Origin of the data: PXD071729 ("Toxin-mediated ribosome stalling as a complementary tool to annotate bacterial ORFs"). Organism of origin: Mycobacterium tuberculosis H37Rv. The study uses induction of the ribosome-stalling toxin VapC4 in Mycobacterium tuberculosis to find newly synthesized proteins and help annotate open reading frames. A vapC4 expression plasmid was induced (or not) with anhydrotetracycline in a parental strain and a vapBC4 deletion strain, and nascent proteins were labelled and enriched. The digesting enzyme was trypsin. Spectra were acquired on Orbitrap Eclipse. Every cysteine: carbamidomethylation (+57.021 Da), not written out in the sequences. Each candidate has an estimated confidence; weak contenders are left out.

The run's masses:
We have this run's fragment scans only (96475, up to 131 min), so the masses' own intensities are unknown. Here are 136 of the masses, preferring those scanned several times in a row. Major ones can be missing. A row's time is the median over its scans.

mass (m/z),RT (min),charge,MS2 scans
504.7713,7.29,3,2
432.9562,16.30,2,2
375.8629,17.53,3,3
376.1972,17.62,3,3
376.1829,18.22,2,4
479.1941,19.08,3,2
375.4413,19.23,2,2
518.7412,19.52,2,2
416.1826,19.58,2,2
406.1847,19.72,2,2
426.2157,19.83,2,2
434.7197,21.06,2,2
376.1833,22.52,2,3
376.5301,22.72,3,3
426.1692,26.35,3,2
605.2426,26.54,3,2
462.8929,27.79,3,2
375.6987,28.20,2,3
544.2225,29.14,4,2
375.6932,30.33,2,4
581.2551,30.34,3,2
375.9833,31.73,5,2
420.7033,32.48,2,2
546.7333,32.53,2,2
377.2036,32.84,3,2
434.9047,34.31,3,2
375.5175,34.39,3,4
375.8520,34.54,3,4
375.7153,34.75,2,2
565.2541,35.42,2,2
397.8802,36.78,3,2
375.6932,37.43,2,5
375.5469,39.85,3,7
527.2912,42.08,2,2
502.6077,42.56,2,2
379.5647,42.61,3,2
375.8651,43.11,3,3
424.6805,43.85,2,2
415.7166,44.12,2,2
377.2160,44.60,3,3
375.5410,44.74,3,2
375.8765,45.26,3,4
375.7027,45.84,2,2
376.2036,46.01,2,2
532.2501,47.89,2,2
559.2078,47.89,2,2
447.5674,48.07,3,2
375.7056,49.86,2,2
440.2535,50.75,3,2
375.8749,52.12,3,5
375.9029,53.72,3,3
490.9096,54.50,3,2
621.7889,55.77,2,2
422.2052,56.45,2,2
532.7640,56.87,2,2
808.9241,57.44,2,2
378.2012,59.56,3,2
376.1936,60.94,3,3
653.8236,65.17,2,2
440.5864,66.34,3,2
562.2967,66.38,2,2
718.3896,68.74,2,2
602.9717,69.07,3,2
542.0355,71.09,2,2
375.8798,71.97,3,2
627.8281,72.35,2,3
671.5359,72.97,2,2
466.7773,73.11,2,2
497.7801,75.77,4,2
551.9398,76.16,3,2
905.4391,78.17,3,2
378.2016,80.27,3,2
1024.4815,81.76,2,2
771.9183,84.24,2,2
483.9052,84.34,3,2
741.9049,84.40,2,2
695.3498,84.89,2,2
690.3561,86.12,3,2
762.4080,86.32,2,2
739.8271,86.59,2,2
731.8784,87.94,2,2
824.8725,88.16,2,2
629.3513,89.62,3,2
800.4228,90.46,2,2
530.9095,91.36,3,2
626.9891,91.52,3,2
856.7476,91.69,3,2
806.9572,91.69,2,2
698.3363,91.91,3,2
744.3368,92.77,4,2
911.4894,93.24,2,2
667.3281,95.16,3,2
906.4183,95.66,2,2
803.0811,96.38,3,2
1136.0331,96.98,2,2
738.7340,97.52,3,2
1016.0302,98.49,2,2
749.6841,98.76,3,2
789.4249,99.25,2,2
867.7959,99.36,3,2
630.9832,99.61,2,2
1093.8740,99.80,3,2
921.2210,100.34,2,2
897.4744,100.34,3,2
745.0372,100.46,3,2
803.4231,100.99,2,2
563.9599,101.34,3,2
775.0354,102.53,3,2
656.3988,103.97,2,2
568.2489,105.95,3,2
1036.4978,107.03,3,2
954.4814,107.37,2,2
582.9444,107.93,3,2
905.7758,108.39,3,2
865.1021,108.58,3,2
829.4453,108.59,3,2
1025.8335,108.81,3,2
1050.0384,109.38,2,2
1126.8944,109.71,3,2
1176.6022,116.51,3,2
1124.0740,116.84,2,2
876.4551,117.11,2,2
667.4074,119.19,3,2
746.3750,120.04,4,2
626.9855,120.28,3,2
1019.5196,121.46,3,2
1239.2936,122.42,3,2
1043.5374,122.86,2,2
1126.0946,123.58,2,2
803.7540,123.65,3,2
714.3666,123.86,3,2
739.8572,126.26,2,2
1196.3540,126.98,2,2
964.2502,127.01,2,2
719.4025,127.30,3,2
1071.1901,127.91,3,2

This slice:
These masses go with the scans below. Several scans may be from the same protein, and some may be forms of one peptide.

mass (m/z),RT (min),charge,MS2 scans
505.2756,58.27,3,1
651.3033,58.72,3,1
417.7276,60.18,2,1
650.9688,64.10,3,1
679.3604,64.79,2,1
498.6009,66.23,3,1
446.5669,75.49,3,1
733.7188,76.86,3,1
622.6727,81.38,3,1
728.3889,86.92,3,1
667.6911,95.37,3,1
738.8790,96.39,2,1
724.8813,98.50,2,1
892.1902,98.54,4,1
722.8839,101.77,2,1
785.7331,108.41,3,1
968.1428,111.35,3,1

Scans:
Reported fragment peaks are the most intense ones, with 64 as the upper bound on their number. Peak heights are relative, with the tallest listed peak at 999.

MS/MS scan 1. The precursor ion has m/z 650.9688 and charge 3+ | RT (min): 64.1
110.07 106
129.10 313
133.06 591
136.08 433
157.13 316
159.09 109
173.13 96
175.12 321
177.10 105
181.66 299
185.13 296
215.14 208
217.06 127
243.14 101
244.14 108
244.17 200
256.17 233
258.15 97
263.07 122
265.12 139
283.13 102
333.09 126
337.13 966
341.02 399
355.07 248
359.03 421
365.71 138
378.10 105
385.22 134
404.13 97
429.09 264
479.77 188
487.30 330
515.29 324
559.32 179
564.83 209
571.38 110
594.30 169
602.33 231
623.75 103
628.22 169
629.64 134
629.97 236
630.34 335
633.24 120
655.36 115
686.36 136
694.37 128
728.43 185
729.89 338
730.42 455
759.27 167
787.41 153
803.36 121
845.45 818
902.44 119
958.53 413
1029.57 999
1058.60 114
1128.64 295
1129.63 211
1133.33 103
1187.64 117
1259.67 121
Best match: M[+15.9949]DDDAQMVAIDKDQLAR, 99%
From: Pyridoxine 5'-phosphate oxidase (pdxH, P9WIJ1)
Fragment matches:
157.13 int(AI-CO)
175.12 y1
185.13 int(AI)
263.07 b2
365.71 y6²⁺
378.10 b3
479.77 y8²⁺
487.30 y4
515.29 y9²⁺
564.83 y10²⁺
602.33 y5
629.64 precursor-CH4SO³⁺
629.97 precursor-CH4SO³⁺ M+1
630.34 y11²⁺
694.37 y12²⁺
729.89 y13²⁺
730.42 y6
787.41 y14²⁺
845.45 y7
902.44 y16²⁺
958.53 y8
1029.57 y9
1128.64 y10
1259.67 y11

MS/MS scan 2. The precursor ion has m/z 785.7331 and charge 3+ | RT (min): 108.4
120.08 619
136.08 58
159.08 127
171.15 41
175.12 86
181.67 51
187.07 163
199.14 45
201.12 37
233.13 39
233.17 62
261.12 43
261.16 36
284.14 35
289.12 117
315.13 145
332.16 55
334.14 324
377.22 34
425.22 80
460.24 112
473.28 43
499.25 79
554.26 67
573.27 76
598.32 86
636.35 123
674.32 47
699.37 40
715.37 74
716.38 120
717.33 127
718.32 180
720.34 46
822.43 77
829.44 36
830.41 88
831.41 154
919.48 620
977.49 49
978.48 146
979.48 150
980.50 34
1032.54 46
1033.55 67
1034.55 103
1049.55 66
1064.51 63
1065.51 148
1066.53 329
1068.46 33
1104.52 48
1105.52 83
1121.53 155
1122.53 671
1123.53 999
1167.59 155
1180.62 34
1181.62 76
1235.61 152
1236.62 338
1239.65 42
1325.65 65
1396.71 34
Best match: GEQLAVTPYASATFPWYQLGR, 99%
From: Pyridoxine 5'-phosphate oxidase (pdxH, P9WIJ1)
Fragment matches:
120.08 F immonium
136.08 Y immonium
159.08 a2
175.12 y1
187.07 b2
315.13 b3
332.16 int(PYA)
460.24 y7²⁺
473.28 y4
499.25 b5
598.32 b6
636.35 y5
699.37 b7
822.43 y6
919.48 y7
1167.59 y9
1325.65 y11
1396.71 y12
Probably mixed in: DAFLGSFLYEYSR (2+, m/z 784.38): b3 334.14, y4 554.26, y8 1064.51, y9 1121.53

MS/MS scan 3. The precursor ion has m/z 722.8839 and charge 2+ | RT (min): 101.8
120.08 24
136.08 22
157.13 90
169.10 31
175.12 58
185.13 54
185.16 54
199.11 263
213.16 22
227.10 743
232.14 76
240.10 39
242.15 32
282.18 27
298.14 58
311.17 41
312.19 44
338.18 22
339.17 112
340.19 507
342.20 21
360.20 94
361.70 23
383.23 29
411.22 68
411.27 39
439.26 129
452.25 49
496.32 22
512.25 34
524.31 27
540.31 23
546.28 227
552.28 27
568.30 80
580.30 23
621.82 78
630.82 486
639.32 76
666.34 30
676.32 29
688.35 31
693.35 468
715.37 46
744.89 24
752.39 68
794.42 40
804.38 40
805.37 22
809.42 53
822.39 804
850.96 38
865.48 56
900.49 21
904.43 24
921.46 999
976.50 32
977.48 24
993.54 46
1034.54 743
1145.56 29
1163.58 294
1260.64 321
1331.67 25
Best match: IAPEIVEFWQGR, 99%
From: Pyridoxine 5'-phosphate oxidase (pdxH, P9WIJ1)
Fragment matches:
120.08 F immonium
157.13 a2
169.10 int(AP)
175.12 y1
185.13 b2
185.16 int(IV-CO)
199.11 int(PE-CO)
213.16 int(IV)
227.10 int(PE)
232.14 y2
282.18 b3
298.14 int(APE)
340.19 int(PEI)
342.20 int(EIV)
360.20 y3
383.23 a4
411.22 b4
439.26 int(PEIV)
496.32 a5
524.31 b5
546.28 y4
568.30 int(PEIVE)
621.82 y10-H2O²⁺
630.82 y10²⁺
666.34 y11²⁺
676.32 y5-NH3
693.35 y5
715.37 int(PEIVEF)
804.38 y6-H2O
805.37 y6-NH3
822.39 y6
904.43 y7-NH3
921.46 y7
1034.54 y8
1145.56 y9-H2O
1163.58 y9
1260.64 y10
1331.67 y11

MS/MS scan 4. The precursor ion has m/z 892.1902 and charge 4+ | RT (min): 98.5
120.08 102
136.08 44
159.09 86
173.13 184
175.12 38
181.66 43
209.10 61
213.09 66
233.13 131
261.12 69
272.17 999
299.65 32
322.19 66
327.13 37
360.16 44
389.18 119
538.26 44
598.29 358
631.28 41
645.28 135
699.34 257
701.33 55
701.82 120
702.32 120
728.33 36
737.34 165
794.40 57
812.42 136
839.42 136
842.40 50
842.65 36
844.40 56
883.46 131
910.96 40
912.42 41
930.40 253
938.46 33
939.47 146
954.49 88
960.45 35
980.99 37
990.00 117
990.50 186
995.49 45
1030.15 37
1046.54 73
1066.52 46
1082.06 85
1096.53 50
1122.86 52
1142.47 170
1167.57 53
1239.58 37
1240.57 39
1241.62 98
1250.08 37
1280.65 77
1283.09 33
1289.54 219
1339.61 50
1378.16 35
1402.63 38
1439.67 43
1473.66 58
Best match: AHISEYGGDPDFIAITGGSAGGHLSSLAALTPNDPR with an M+1 precursor, 99%
From: Probable carboxylic ester hydrolase LipM (lipM, Q50681)
Fragment matches:
120.08 F immonium
136.08 Y immonium
175.12 y1
209.10 b2
213.09 int(DP)
272.17 y2
299.65 y5²⁺
322.19 b3
327.13 int(PND)
360.16 int(PDF)
538.26 b5
598.29 y5
645.28 b12²⁺
699.34 y6
701.33 b6
701.82 b13²⁺
702.32 b13²⁺ M+1
728.33 b14-H2O²⁺
737.34 b14²⁺
812.42 y7
844.40 b16²⁺
883.46 y8
910.96 y19²⁺
930.40 b9
939.47 y20²⁺
954.49 y9
980.99 y21-H2O²⁺
990.00 y21²⁺
990.50 y21²⁺ M+1
1046.54 y22²⁺
1082.06 y23²⁺
1142.47 b11
1240.57 b26-H2O²⁺
1289.54 b12
1402.63 b13
1473.66 b14

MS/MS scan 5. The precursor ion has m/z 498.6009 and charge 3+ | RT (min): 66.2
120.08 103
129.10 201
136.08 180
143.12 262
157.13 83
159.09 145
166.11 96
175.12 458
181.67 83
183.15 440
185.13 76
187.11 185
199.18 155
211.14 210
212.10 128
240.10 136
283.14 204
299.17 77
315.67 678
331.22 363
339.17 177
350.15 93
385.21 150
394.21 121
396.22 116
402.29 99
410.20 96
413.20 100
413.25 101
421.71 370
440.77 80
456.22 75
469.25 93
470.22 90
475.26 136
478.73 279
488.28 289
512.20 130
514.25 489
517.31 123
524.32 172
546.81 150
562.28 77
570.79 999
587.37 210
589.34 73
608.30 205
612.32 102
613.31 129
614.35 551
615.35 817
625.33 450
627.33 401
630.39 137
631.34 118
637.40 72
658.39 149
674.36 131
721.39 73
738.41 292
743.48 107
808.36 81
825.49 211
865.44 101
Best match: NTWPDHIIDVKR, 90%
From: Probable carboxylic ester hydrolase LipM (lipM, Q50681)
Fragment matches:
159.09 W immonium
175.12 y1
402.29 y3
440.77 y7²⁺
517.31 y4
546.81 y9²⁺
630.39 y5
631.34 y10-NH3²⁺
743.48 y6

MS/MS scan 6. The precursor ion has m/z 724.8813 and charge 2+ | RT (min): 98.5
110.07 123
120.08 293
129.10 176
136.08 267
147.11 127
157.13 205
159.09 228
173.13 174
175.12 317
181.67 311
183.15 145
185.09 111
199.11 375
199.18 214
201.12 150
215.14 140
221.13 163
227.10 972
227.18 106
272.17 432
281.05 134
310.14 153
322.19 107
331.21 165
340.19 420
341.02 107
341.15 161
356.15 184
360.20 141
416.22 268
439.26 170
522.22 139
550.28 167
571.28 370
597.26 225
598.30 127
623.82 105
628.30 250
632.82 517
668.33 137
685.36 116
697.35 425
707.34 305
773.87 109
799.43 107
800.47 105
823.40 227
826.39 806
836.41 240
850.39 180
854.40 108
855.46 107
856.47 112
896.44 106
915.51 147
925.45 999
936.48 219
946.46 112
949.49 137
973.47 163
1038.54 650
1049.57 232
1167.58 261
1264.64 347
Compared with scan 3, this peptide measures about 3.99 Da heavier. Recurring here: scan 3's y1 and y3. Shifted by that mass: that scan's y4 to 550.28, y5 to 697.35, y6 to 826.39, y7 to 925.45, y8 to 1038.54.
Best match: IAPEIVEFW[+3.9949]QGR, 90%
From: Pyridoxine 5'-phosphate oxidase (pdxH, P9WIJ1)
Fragment matches:
120.08 F immonium
157.13 a2
159.09 W immonium
175.12 y1
340.19 int(PEI)
360.20 y3
439.26 int(PEIV)
550.28 y4
623.82 y10-H2O²⁺
632.82 y10²⁺
668.33 y11²⁺
697.35 y5
826.39 y6
925.45 y7
1038.54 y8
1167.58 y9
1264.64 y10

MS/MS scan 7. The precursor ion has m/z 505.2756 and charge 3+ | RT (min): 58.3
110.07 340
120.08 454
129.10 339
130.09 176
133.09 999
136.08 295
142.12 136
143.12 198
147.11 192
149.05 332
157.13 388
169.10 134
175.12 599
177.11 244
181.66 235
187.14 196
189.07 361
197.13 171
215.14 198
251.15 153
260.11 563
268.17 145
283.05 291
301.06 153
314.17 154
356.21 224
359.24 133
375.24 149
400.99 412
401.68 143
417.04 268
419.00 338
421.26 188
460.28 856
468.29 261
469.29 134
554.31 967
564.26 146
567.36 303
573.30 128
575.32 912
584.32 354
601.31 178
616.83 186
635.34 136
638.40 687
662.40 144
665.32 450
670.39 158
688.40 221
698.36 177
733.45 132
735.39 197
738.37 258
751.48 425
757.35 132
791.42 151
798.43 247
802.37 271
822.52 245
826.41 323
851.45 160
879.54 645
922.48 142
Best match: RAQLDNQLAEVTR, 99%
From: Pyridoxine 5'-phosphate oxidase (pdxH, P9WIJ1)
Fragment matches:
175.12 y1
356.21 b3
375.24 y3
469.29 b4
575.32 y5
584.32 b5
670.39 y6-H2O
688.40 y6
698.36 b6
798.43 a7
826.41 b7
922.48 b8-NH3

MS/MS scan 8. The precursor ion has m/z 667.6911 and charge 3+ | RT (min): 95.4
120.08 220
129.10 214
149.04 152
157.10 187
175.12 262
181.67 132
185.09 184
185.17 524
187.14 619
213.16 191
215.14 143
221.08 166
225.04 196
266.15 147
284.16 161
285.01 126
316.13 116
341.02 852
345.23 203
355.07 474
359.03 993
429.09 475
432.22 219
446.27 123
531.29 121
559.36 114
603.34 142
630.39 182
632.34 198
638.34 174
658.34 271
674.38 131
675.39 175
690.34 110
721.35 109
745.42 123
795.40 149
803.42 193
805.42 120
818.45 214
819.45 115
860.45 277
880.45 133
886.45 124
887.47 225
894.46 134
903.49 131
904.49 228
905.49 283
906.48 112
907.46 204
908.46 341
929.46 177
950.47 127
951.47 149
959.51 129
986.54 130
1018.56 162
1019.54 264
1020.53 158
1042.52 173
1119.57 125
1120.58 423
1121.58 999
Best match: TIDDLKDQIVDLTVGNNK, 99%
From: Keratin, type I cytoskeletal 9 (KRT9, P35527, Homo sapiens) (or a close relative), a common contaminant
Fragment matches:
129.10 y1-H2O
187.14 a2
215.14 b2
266.15 y5²⁺
432.22 y4
531.29 y5
632.34 y6
658.34 y12²⁺
745.42 y7
805.42 b15-NH3²⁺
860.45 y8
929.46 b8
959.51 y9
1042.52 b9

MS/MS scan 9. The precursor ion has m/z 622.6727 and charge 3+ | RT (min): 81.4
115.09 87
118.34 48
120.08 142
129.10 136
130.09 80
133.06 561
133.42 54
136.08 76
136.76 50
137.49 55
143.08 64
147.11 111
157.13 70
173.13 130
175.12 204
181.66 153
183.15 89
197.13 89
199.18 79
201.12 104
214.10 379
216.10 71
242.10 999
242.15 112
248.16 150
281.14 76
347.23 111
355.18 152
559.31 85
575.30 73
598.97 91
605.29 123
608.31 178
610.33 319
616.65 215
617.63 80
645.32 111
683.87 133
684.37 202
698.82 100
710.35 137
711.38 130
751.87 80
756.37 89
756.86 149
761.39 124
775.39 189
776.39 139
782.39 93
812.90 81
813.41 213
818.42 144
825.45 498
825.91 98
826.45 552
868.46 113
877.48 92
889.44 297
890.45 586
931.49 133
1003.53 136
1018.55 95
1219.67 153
Best match: not identified

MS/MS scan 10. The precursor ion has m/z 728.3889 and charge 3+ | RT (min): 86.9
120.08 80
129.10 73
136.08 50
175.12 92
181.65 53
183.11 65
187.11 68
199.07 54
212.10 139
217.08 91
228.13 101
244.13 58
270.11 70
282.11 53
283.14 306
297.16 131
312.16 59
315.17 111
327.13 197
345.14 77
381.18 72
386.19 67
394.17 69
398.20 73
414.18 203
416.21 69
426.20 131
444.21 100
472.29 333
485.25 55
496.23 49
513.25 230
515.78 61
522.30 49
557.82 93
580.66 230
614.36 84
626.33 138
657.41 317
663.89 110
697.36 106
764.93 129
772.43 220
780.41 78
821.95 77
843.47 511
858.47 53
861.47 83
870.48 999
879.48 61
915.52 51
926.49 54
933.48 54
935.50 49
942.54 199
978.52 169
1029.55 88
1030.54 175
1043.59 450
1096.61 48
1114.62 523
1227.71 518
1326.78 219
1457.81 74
Best match: AGVSEPNAMVLATVADGKPVTR, 99%
From: Pyridoxine 5'-phosphate oxidase (pdxH, P9WIJ1)
Fragment matches:
175.12 y1
187.11 int(VS)
199.07 int(SE-H2O)
212.10 int(PN)
217.08 int(SE)
228.13 b3
244.13 int(GVS)
283.14 int(PNA)
297.16 b4-H2O
315.17 b4
398.20 int(DGKP)
414.18 int(PNAM)
416.21 a5
426.20 b5-H2O
444.21 b5
472.29 y4
513.25 int(PNAMV)
522.30 y10²⁺
557.82 y11²⁺
614.36 y12²⁺
626.33 int(PNAMVL)
657.41 y6
663.89 y13²⁺
764.93 y15²⁺
772.43 y7
821.95 y16²⁺
843.47 y8
861.47 y17-H2O²⁺
870.48 y17²⁺
926.49 y18-NH3²⁺
942.54 y9
978.52 y19²⁺
1043.59 y10
1096.61 y11-H2O
1114.62 y11
1227.71 y12
1326.78 y13
1457.81 y14

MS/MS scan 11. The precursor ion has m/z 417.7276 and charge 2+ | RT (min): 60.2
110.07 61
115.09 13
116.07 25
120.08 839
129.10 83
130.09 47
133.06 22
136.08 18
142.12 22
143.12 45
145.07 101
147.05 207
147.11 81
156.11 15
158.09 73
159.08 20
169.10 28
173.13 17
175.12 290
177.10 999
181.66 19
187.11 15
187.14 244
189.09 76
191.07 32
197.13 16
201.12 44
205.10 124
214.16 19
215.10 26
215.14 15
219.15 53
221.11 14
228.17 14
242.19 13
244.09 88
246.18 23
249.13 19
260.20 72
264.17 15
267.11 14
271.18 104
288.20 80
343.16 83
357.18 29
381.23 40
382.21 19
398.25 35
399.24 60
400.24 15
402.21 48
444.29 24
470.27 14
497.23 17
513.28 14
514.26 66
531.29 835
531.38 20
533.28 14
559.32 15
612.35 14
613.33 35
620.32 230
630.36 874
Best match: GFVDQLR, 50%
From: Probable carboxylic ester hydrolase LipM (lipM, Q50681), if the peptide is right
Fragment matches:
120.08 F immonium
158.09 y1-NH3
175.12 y1
177.10 a2
187.11 int(VD-CO)
205.10 b2
215.10 int(VD)
244.09 int(DQ)
271.18 y2-NH3
288.20 y2
343.16 int(VDQ)
357.18 int(DQL)
398.25 y3-H2O
399.24 y3-NH3
513.28 y4-H2O
514.26 y4-NH3
531.29 y4
612.35 y5-H2O
613.33 y5-NH3
630.36 y5

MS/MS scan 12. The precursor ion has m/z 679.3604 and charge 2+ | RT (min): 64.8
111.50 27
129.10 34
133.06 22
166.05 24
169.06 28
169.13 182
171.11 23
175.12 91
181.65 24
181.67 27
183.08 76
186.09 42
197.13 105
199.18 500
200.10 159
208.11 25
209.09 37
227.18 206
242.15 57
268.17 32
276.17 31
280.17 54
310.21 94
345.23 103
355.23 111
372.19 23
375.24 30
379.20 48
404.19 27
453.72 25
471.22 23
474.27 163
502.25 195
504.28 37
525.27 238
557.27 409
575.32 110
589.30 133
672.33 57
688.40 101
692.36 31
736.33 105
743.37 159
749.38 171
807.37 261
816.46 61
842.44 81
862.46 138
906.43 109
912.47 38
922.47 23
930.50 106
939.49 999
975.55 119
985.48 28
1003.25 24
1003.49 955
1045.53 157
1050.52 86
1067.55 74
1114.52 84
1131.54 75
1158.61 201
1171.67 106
Compared with scan 7, the neutral mass is about 156.10 Da lighter. The peaks in common include that scan's y1, y3, y5 and y6. Shifted by that mass: that scan's b3 to 200.10 (b2 here).
Best match: AQLDNQLAEVTR, 99%
From: Pyridoxine 5'-phosphate oxidase (pdxH, P9WIJ1)
Fragment matches:
175.12 y1
183.08 b2-NH3
200.10 b2
276.17 y2
375.24 y3
504.28 y4
575.32 y5
688.40 y6
816.46 y7
930.50 y8
1045.53 y9
1158.61 y10
Probably mixed in: LIQPVAM[+15.9949]DEGLR (2+, m/z 679.36): b2 227.18, y3 345.23, b3 355.23, y4 474.27, y5 589.30, y6 736.33, y7 807.37, y8 906.43, y9 1003.49, y10 1131.54

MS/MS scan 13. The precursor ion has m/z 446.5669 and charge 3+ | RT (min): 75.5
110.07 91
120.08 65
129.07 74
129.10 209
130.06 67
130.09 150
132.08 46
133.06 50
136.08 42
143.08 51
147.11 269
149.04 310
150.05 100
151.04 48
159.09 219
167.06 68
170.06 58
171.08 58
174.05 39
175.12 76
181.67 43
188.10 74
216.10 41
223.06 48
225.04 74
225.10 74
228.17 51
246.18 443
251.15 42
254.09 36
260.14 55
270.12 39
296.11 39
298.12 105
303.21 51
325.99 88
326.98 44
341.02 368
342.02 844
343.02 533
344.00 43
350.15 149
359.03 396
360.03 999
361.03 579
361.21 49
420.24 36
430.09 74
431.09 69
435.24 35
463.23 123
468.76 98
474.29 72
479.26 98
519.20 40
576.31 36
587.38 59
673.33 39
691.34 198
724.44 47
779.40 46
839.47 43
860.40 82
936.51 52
Compared with scan 5, the neutral mass is about 156.10 Da lighter. Shifted by that mass, divided by the ion's charge: scan 5's y3 to 246.18 (y2 here), y4 to 361.21 (y3 here), y5 to 474.29 (y4 here), y6 to 587.38 (y5 here), y9²⁺ to 468.76 (y8²⁺ here).
Best match: NTWPDHIIDVK, 99%
From: Probable carboxylic ester hydrolase LipM (lipM, Q50681)
Fragment matches:
110.07 H immonium
129.10 y1-H2O
130.09 y1-NH3
147.11 y1
159.09 W immonium
188.10 a2
216.10 b2
228.17 y2-H2O
246.18 y2
350.15 int(PDH)
361.21 y3
420.24 y7²⁺
463.23 int(PDHI)
468.76 y8²⁺
474.29 y4
479.26 int(DHII)
576.31 int(PDHII)
587.38 y5
691.34 int(PDHIID)
724.44 y6
839.47 y7
936.51 y8

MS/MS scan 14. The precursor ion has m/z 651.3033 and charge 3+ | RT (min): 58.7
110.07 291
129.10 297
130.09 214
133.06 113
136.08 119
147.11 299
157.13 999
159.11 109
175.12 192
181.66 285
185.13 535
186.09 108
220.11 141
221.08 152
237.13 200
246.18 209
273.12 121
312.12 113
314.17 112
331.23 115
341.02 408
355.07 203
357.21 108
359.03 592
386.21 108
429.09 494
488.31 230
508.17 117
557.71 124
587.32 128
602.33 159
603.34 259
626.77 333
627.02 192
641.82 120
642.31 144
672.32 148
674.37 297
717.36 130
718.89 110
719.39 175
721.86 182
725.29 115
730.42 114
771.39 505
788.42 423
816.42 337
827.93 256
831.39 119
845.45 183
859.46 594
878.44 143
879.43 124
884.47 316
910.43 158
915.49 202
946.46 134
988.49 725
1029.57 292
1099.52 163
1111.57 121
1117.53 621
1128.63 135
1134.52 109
Best match: MDDDAQM[+15.9949]VAIDKDQLAR with an M+1 precursor, 85%
From: Pyridoxine 5'-phosphate oxidase (pdxH, P9WIJ1)
Fragment matches:
175.12 y1
602.33 y5
603.34 y5 M+1
730.42 y6
845.45 y7
910.43 y16²⁺
1029.57 y9
1128.63 y10

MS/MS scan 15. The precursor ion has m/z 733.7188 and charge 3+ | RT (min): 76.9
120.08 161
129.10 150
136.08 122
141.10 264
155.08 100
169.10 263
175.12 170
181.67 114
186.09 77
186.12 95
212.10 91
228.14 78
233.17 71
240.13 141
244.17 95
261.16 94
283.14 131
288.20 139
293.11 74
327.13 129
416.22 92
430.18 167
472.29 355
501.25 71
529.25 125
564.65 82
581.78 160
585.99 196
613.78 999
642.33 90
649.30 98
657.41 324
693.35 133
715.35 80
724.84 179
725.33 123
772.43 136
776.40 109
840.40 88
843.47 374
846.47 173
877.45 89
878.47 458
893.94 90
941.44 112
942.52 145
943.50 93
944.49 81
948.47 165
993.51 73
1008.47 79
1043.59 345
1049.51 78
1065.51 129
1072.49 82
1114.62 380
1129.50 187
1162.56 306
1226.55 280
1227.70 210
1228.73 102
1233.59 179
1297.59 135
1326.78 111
Relative to scan 10, the neutral mass is about 15.99 Da heavier. Shared peaks include scan 10's y4, y6, y7, y8, y10, y11, y12 and y13. Shifted by that mass, divided by the ion's charge: that scan's y17²⁺ to 878.47.
Best match: AGVSEPNAM[+15.9949]VLATVADGKPVTR, 99%
From: Pyridoxine 5'-phosphate oxidase (pdxH, P9WIJ1)
Fragment matches:
175.12 y1
228.14 b3
283.14 int(PNA)
430.18 int(PNAM[+15.9949])
472.29 y4
642.33 int(PNAM[+15.9949]VL)
657.41 y6
772.43 y7
843.47 y8
846.47 y17-CH4SO²⁺
878.47 y17²⁺
1043.59 y10
1114.62 y11
1227.70 y12
1326.78 y13
Probably mixed in: APAPGMTM[+15.9949]FEEIR (2+, m/z 733.35): b2 169.10, b3 240.13, y2 288.20, y6 840.40, y7 941.44, y9 1129.50, y10 1226.55, y11 1297.59

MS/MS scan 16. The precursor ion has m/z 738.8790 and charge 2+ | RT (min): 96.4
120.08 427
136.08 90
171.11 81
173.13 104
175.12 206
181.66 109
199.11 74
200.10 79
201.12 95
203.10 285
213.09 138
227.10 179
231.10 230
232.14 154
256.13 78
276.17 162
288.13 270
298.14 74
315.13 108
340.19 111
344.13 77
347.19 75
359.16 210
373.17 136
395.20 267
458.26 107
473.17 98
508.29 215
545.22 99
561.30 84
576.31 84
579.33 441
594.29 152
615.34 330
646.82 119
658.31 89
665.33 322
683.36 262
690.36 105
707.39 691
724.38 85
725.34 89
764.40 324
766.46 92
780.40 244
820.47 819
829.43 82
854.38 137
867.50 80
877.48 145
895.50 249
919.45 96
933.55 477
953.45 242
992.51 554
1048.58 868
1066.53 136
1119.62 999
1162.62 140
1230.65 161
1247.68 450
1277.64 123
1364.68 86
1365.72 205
Best match: IAPEIVEFW[+31.9898]QGR, 40%
From: Pyridoxine 5'-phosphate oxidase (pdxH, P9WIJ1), if the peptide is right
Fragment matches:
120.08 F immonium
175.12 y1
232.14 y2
646.82 y10²⁺
725.34 y5
854.38 y6
953.45 y7
1066.53 y8

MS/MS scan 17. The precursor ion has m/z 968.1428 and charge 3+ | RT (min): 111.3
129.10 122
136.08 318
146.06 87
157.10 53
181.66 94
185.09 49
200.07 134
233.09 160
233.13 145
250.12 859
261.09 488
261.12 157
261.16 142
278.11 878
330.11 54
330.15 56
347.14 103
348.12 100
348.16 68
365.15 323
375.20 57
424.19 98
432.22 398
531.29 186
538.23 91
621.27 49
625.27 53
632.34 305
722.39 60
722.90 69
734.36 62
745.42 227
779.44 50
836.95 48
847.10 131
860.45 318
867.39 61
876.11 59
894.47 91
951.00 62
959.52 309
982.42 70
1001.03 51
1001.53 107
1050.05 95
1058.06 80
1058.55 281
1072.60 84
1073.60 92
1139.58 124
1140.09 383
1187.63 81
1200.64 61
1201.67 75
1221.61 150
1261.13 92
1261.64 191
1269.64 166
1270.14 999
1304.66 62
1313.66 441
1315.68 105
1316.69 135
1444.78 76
Relative to scan 8, the neutral mass is about 901.36 Da heavier. Shared peaks include scan 8's y4, y5, y6, y7, y8 and y9.
Best match: NYSPYYNTIDDLKDQIVDLTVGNNK, 99%
From: Keratin, type I cytoskeletal 9 (KRT9, P35527, Homo sapiens) (or a close relative), a common contaminant
Fragment matches:
129.10 y1-H2O
136.08 Y immonium
157.10 int(VG)
185.09 int(SP)
233.13 int(PY-CO)
250.12 a2
261.09 b2-NH3
261.12 int(PY)
261.16 y2
278.11 b2
330.15 int(YSP-H2O)
347.14 b3-H2O
348.12 b3-NH3
348.16 int(YSP)
365.15 b3
375.20 y3
424.19 int(PYY)
432.22 y4
531.29 y5
538.23 int(PYYN)
625.27 b5
632.34 y6
722.39 y13²⁺
745.42 y7
860.45 y8
959.52 y9
1001.03 y18²⁺
1001.53 y18²⁺ M+1
1058.06 y19²⁺
1072.60 y10
1139.58 y20²⁺
1261.13 y22-NH3²⁺
1261.64 y22-NH3²⁺ M+1
1269.64 y22²⁺
1315.68 y12
1316.69 y12 M+1

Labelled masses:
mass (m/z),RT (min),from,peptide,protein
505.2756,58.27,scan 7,RAQLDNQLAEVTR,pdxH
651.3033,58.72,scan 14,MDDDAQM[+15.9949]VAIDKDQLAR with an M+1 precursor,pdxH
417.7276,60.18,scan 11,GFVDQLR (only a guess),"lipM, if the peptide is right"
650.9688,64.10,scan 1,M[+15.9949]DDDAQMVAIDKDQLAR,pdxH
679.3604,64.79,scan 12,AQLDNQLAEVTR,pdxH
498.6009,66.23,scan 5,NTWPDHIIDVKR,lipM
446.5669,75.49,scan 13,NTWPDHIIDVK,lipM
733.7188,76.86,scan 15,AGVSEPNAM[+15.9949]VLATVADGKPVTR,pdxH
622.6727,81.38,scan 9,unlabelled,-
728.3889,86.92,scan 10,AGVSEPNAMVLATVADGKPVTR,pdxH
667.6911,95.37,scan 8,TIDDLKDQIVDLTVGNNK,"KRT9 of Homo sapiens (or a close relative), a contaminant"
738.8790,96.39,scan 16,IAPEIVEFW[+31.9898]QGR (only a guess),"pdxH, if the peptide is right"
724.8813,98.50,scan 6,IAPEIVEFW[+3.9949]QGR,pdxH
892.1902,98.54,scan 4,AHISEYGGDPDFIAITGGSAGGHLSSLAALTPNDPR with an M+1 precursor,lipM
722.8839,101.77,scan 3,IAPEIVEFWQGR,pdxH
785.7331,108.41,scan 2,GEQLAVTPYASATFPWYQLGR,pdxH
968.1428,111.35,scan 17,NYSPYYNTIDDLKDQIVDLTVGNNK,"KRT9 of Homo sapiens (or a close relative), a contaminant"

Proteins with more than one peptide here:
- Scans 1, 2, 3, 6, 7, 10, 12, 14 and 15: 6 peptides of Pyridoxine 5'-phosphate oxidase (pdxH, P9WIJ1). These scans cover residues 1-17, 55-76, 99-119, 162-174 and 193-204 of its 224 residues. Scan 16 may belong here too.
- Scans 4, 5 and 13: 3 peptides of Probable carboxylic ester hydrolase LipM (lipM, Q50681). These scans cover residues 225-236 and 243-278 of its 431 residues. Scan 11 may belong here too.
- Scans 8 and 17: 2 peptides of Keratin, type I cytoskeletal 9 (KRT9, P35527, Homo sapiens), a common contaminant. These scans cover residues 200-224 of its 623 residues.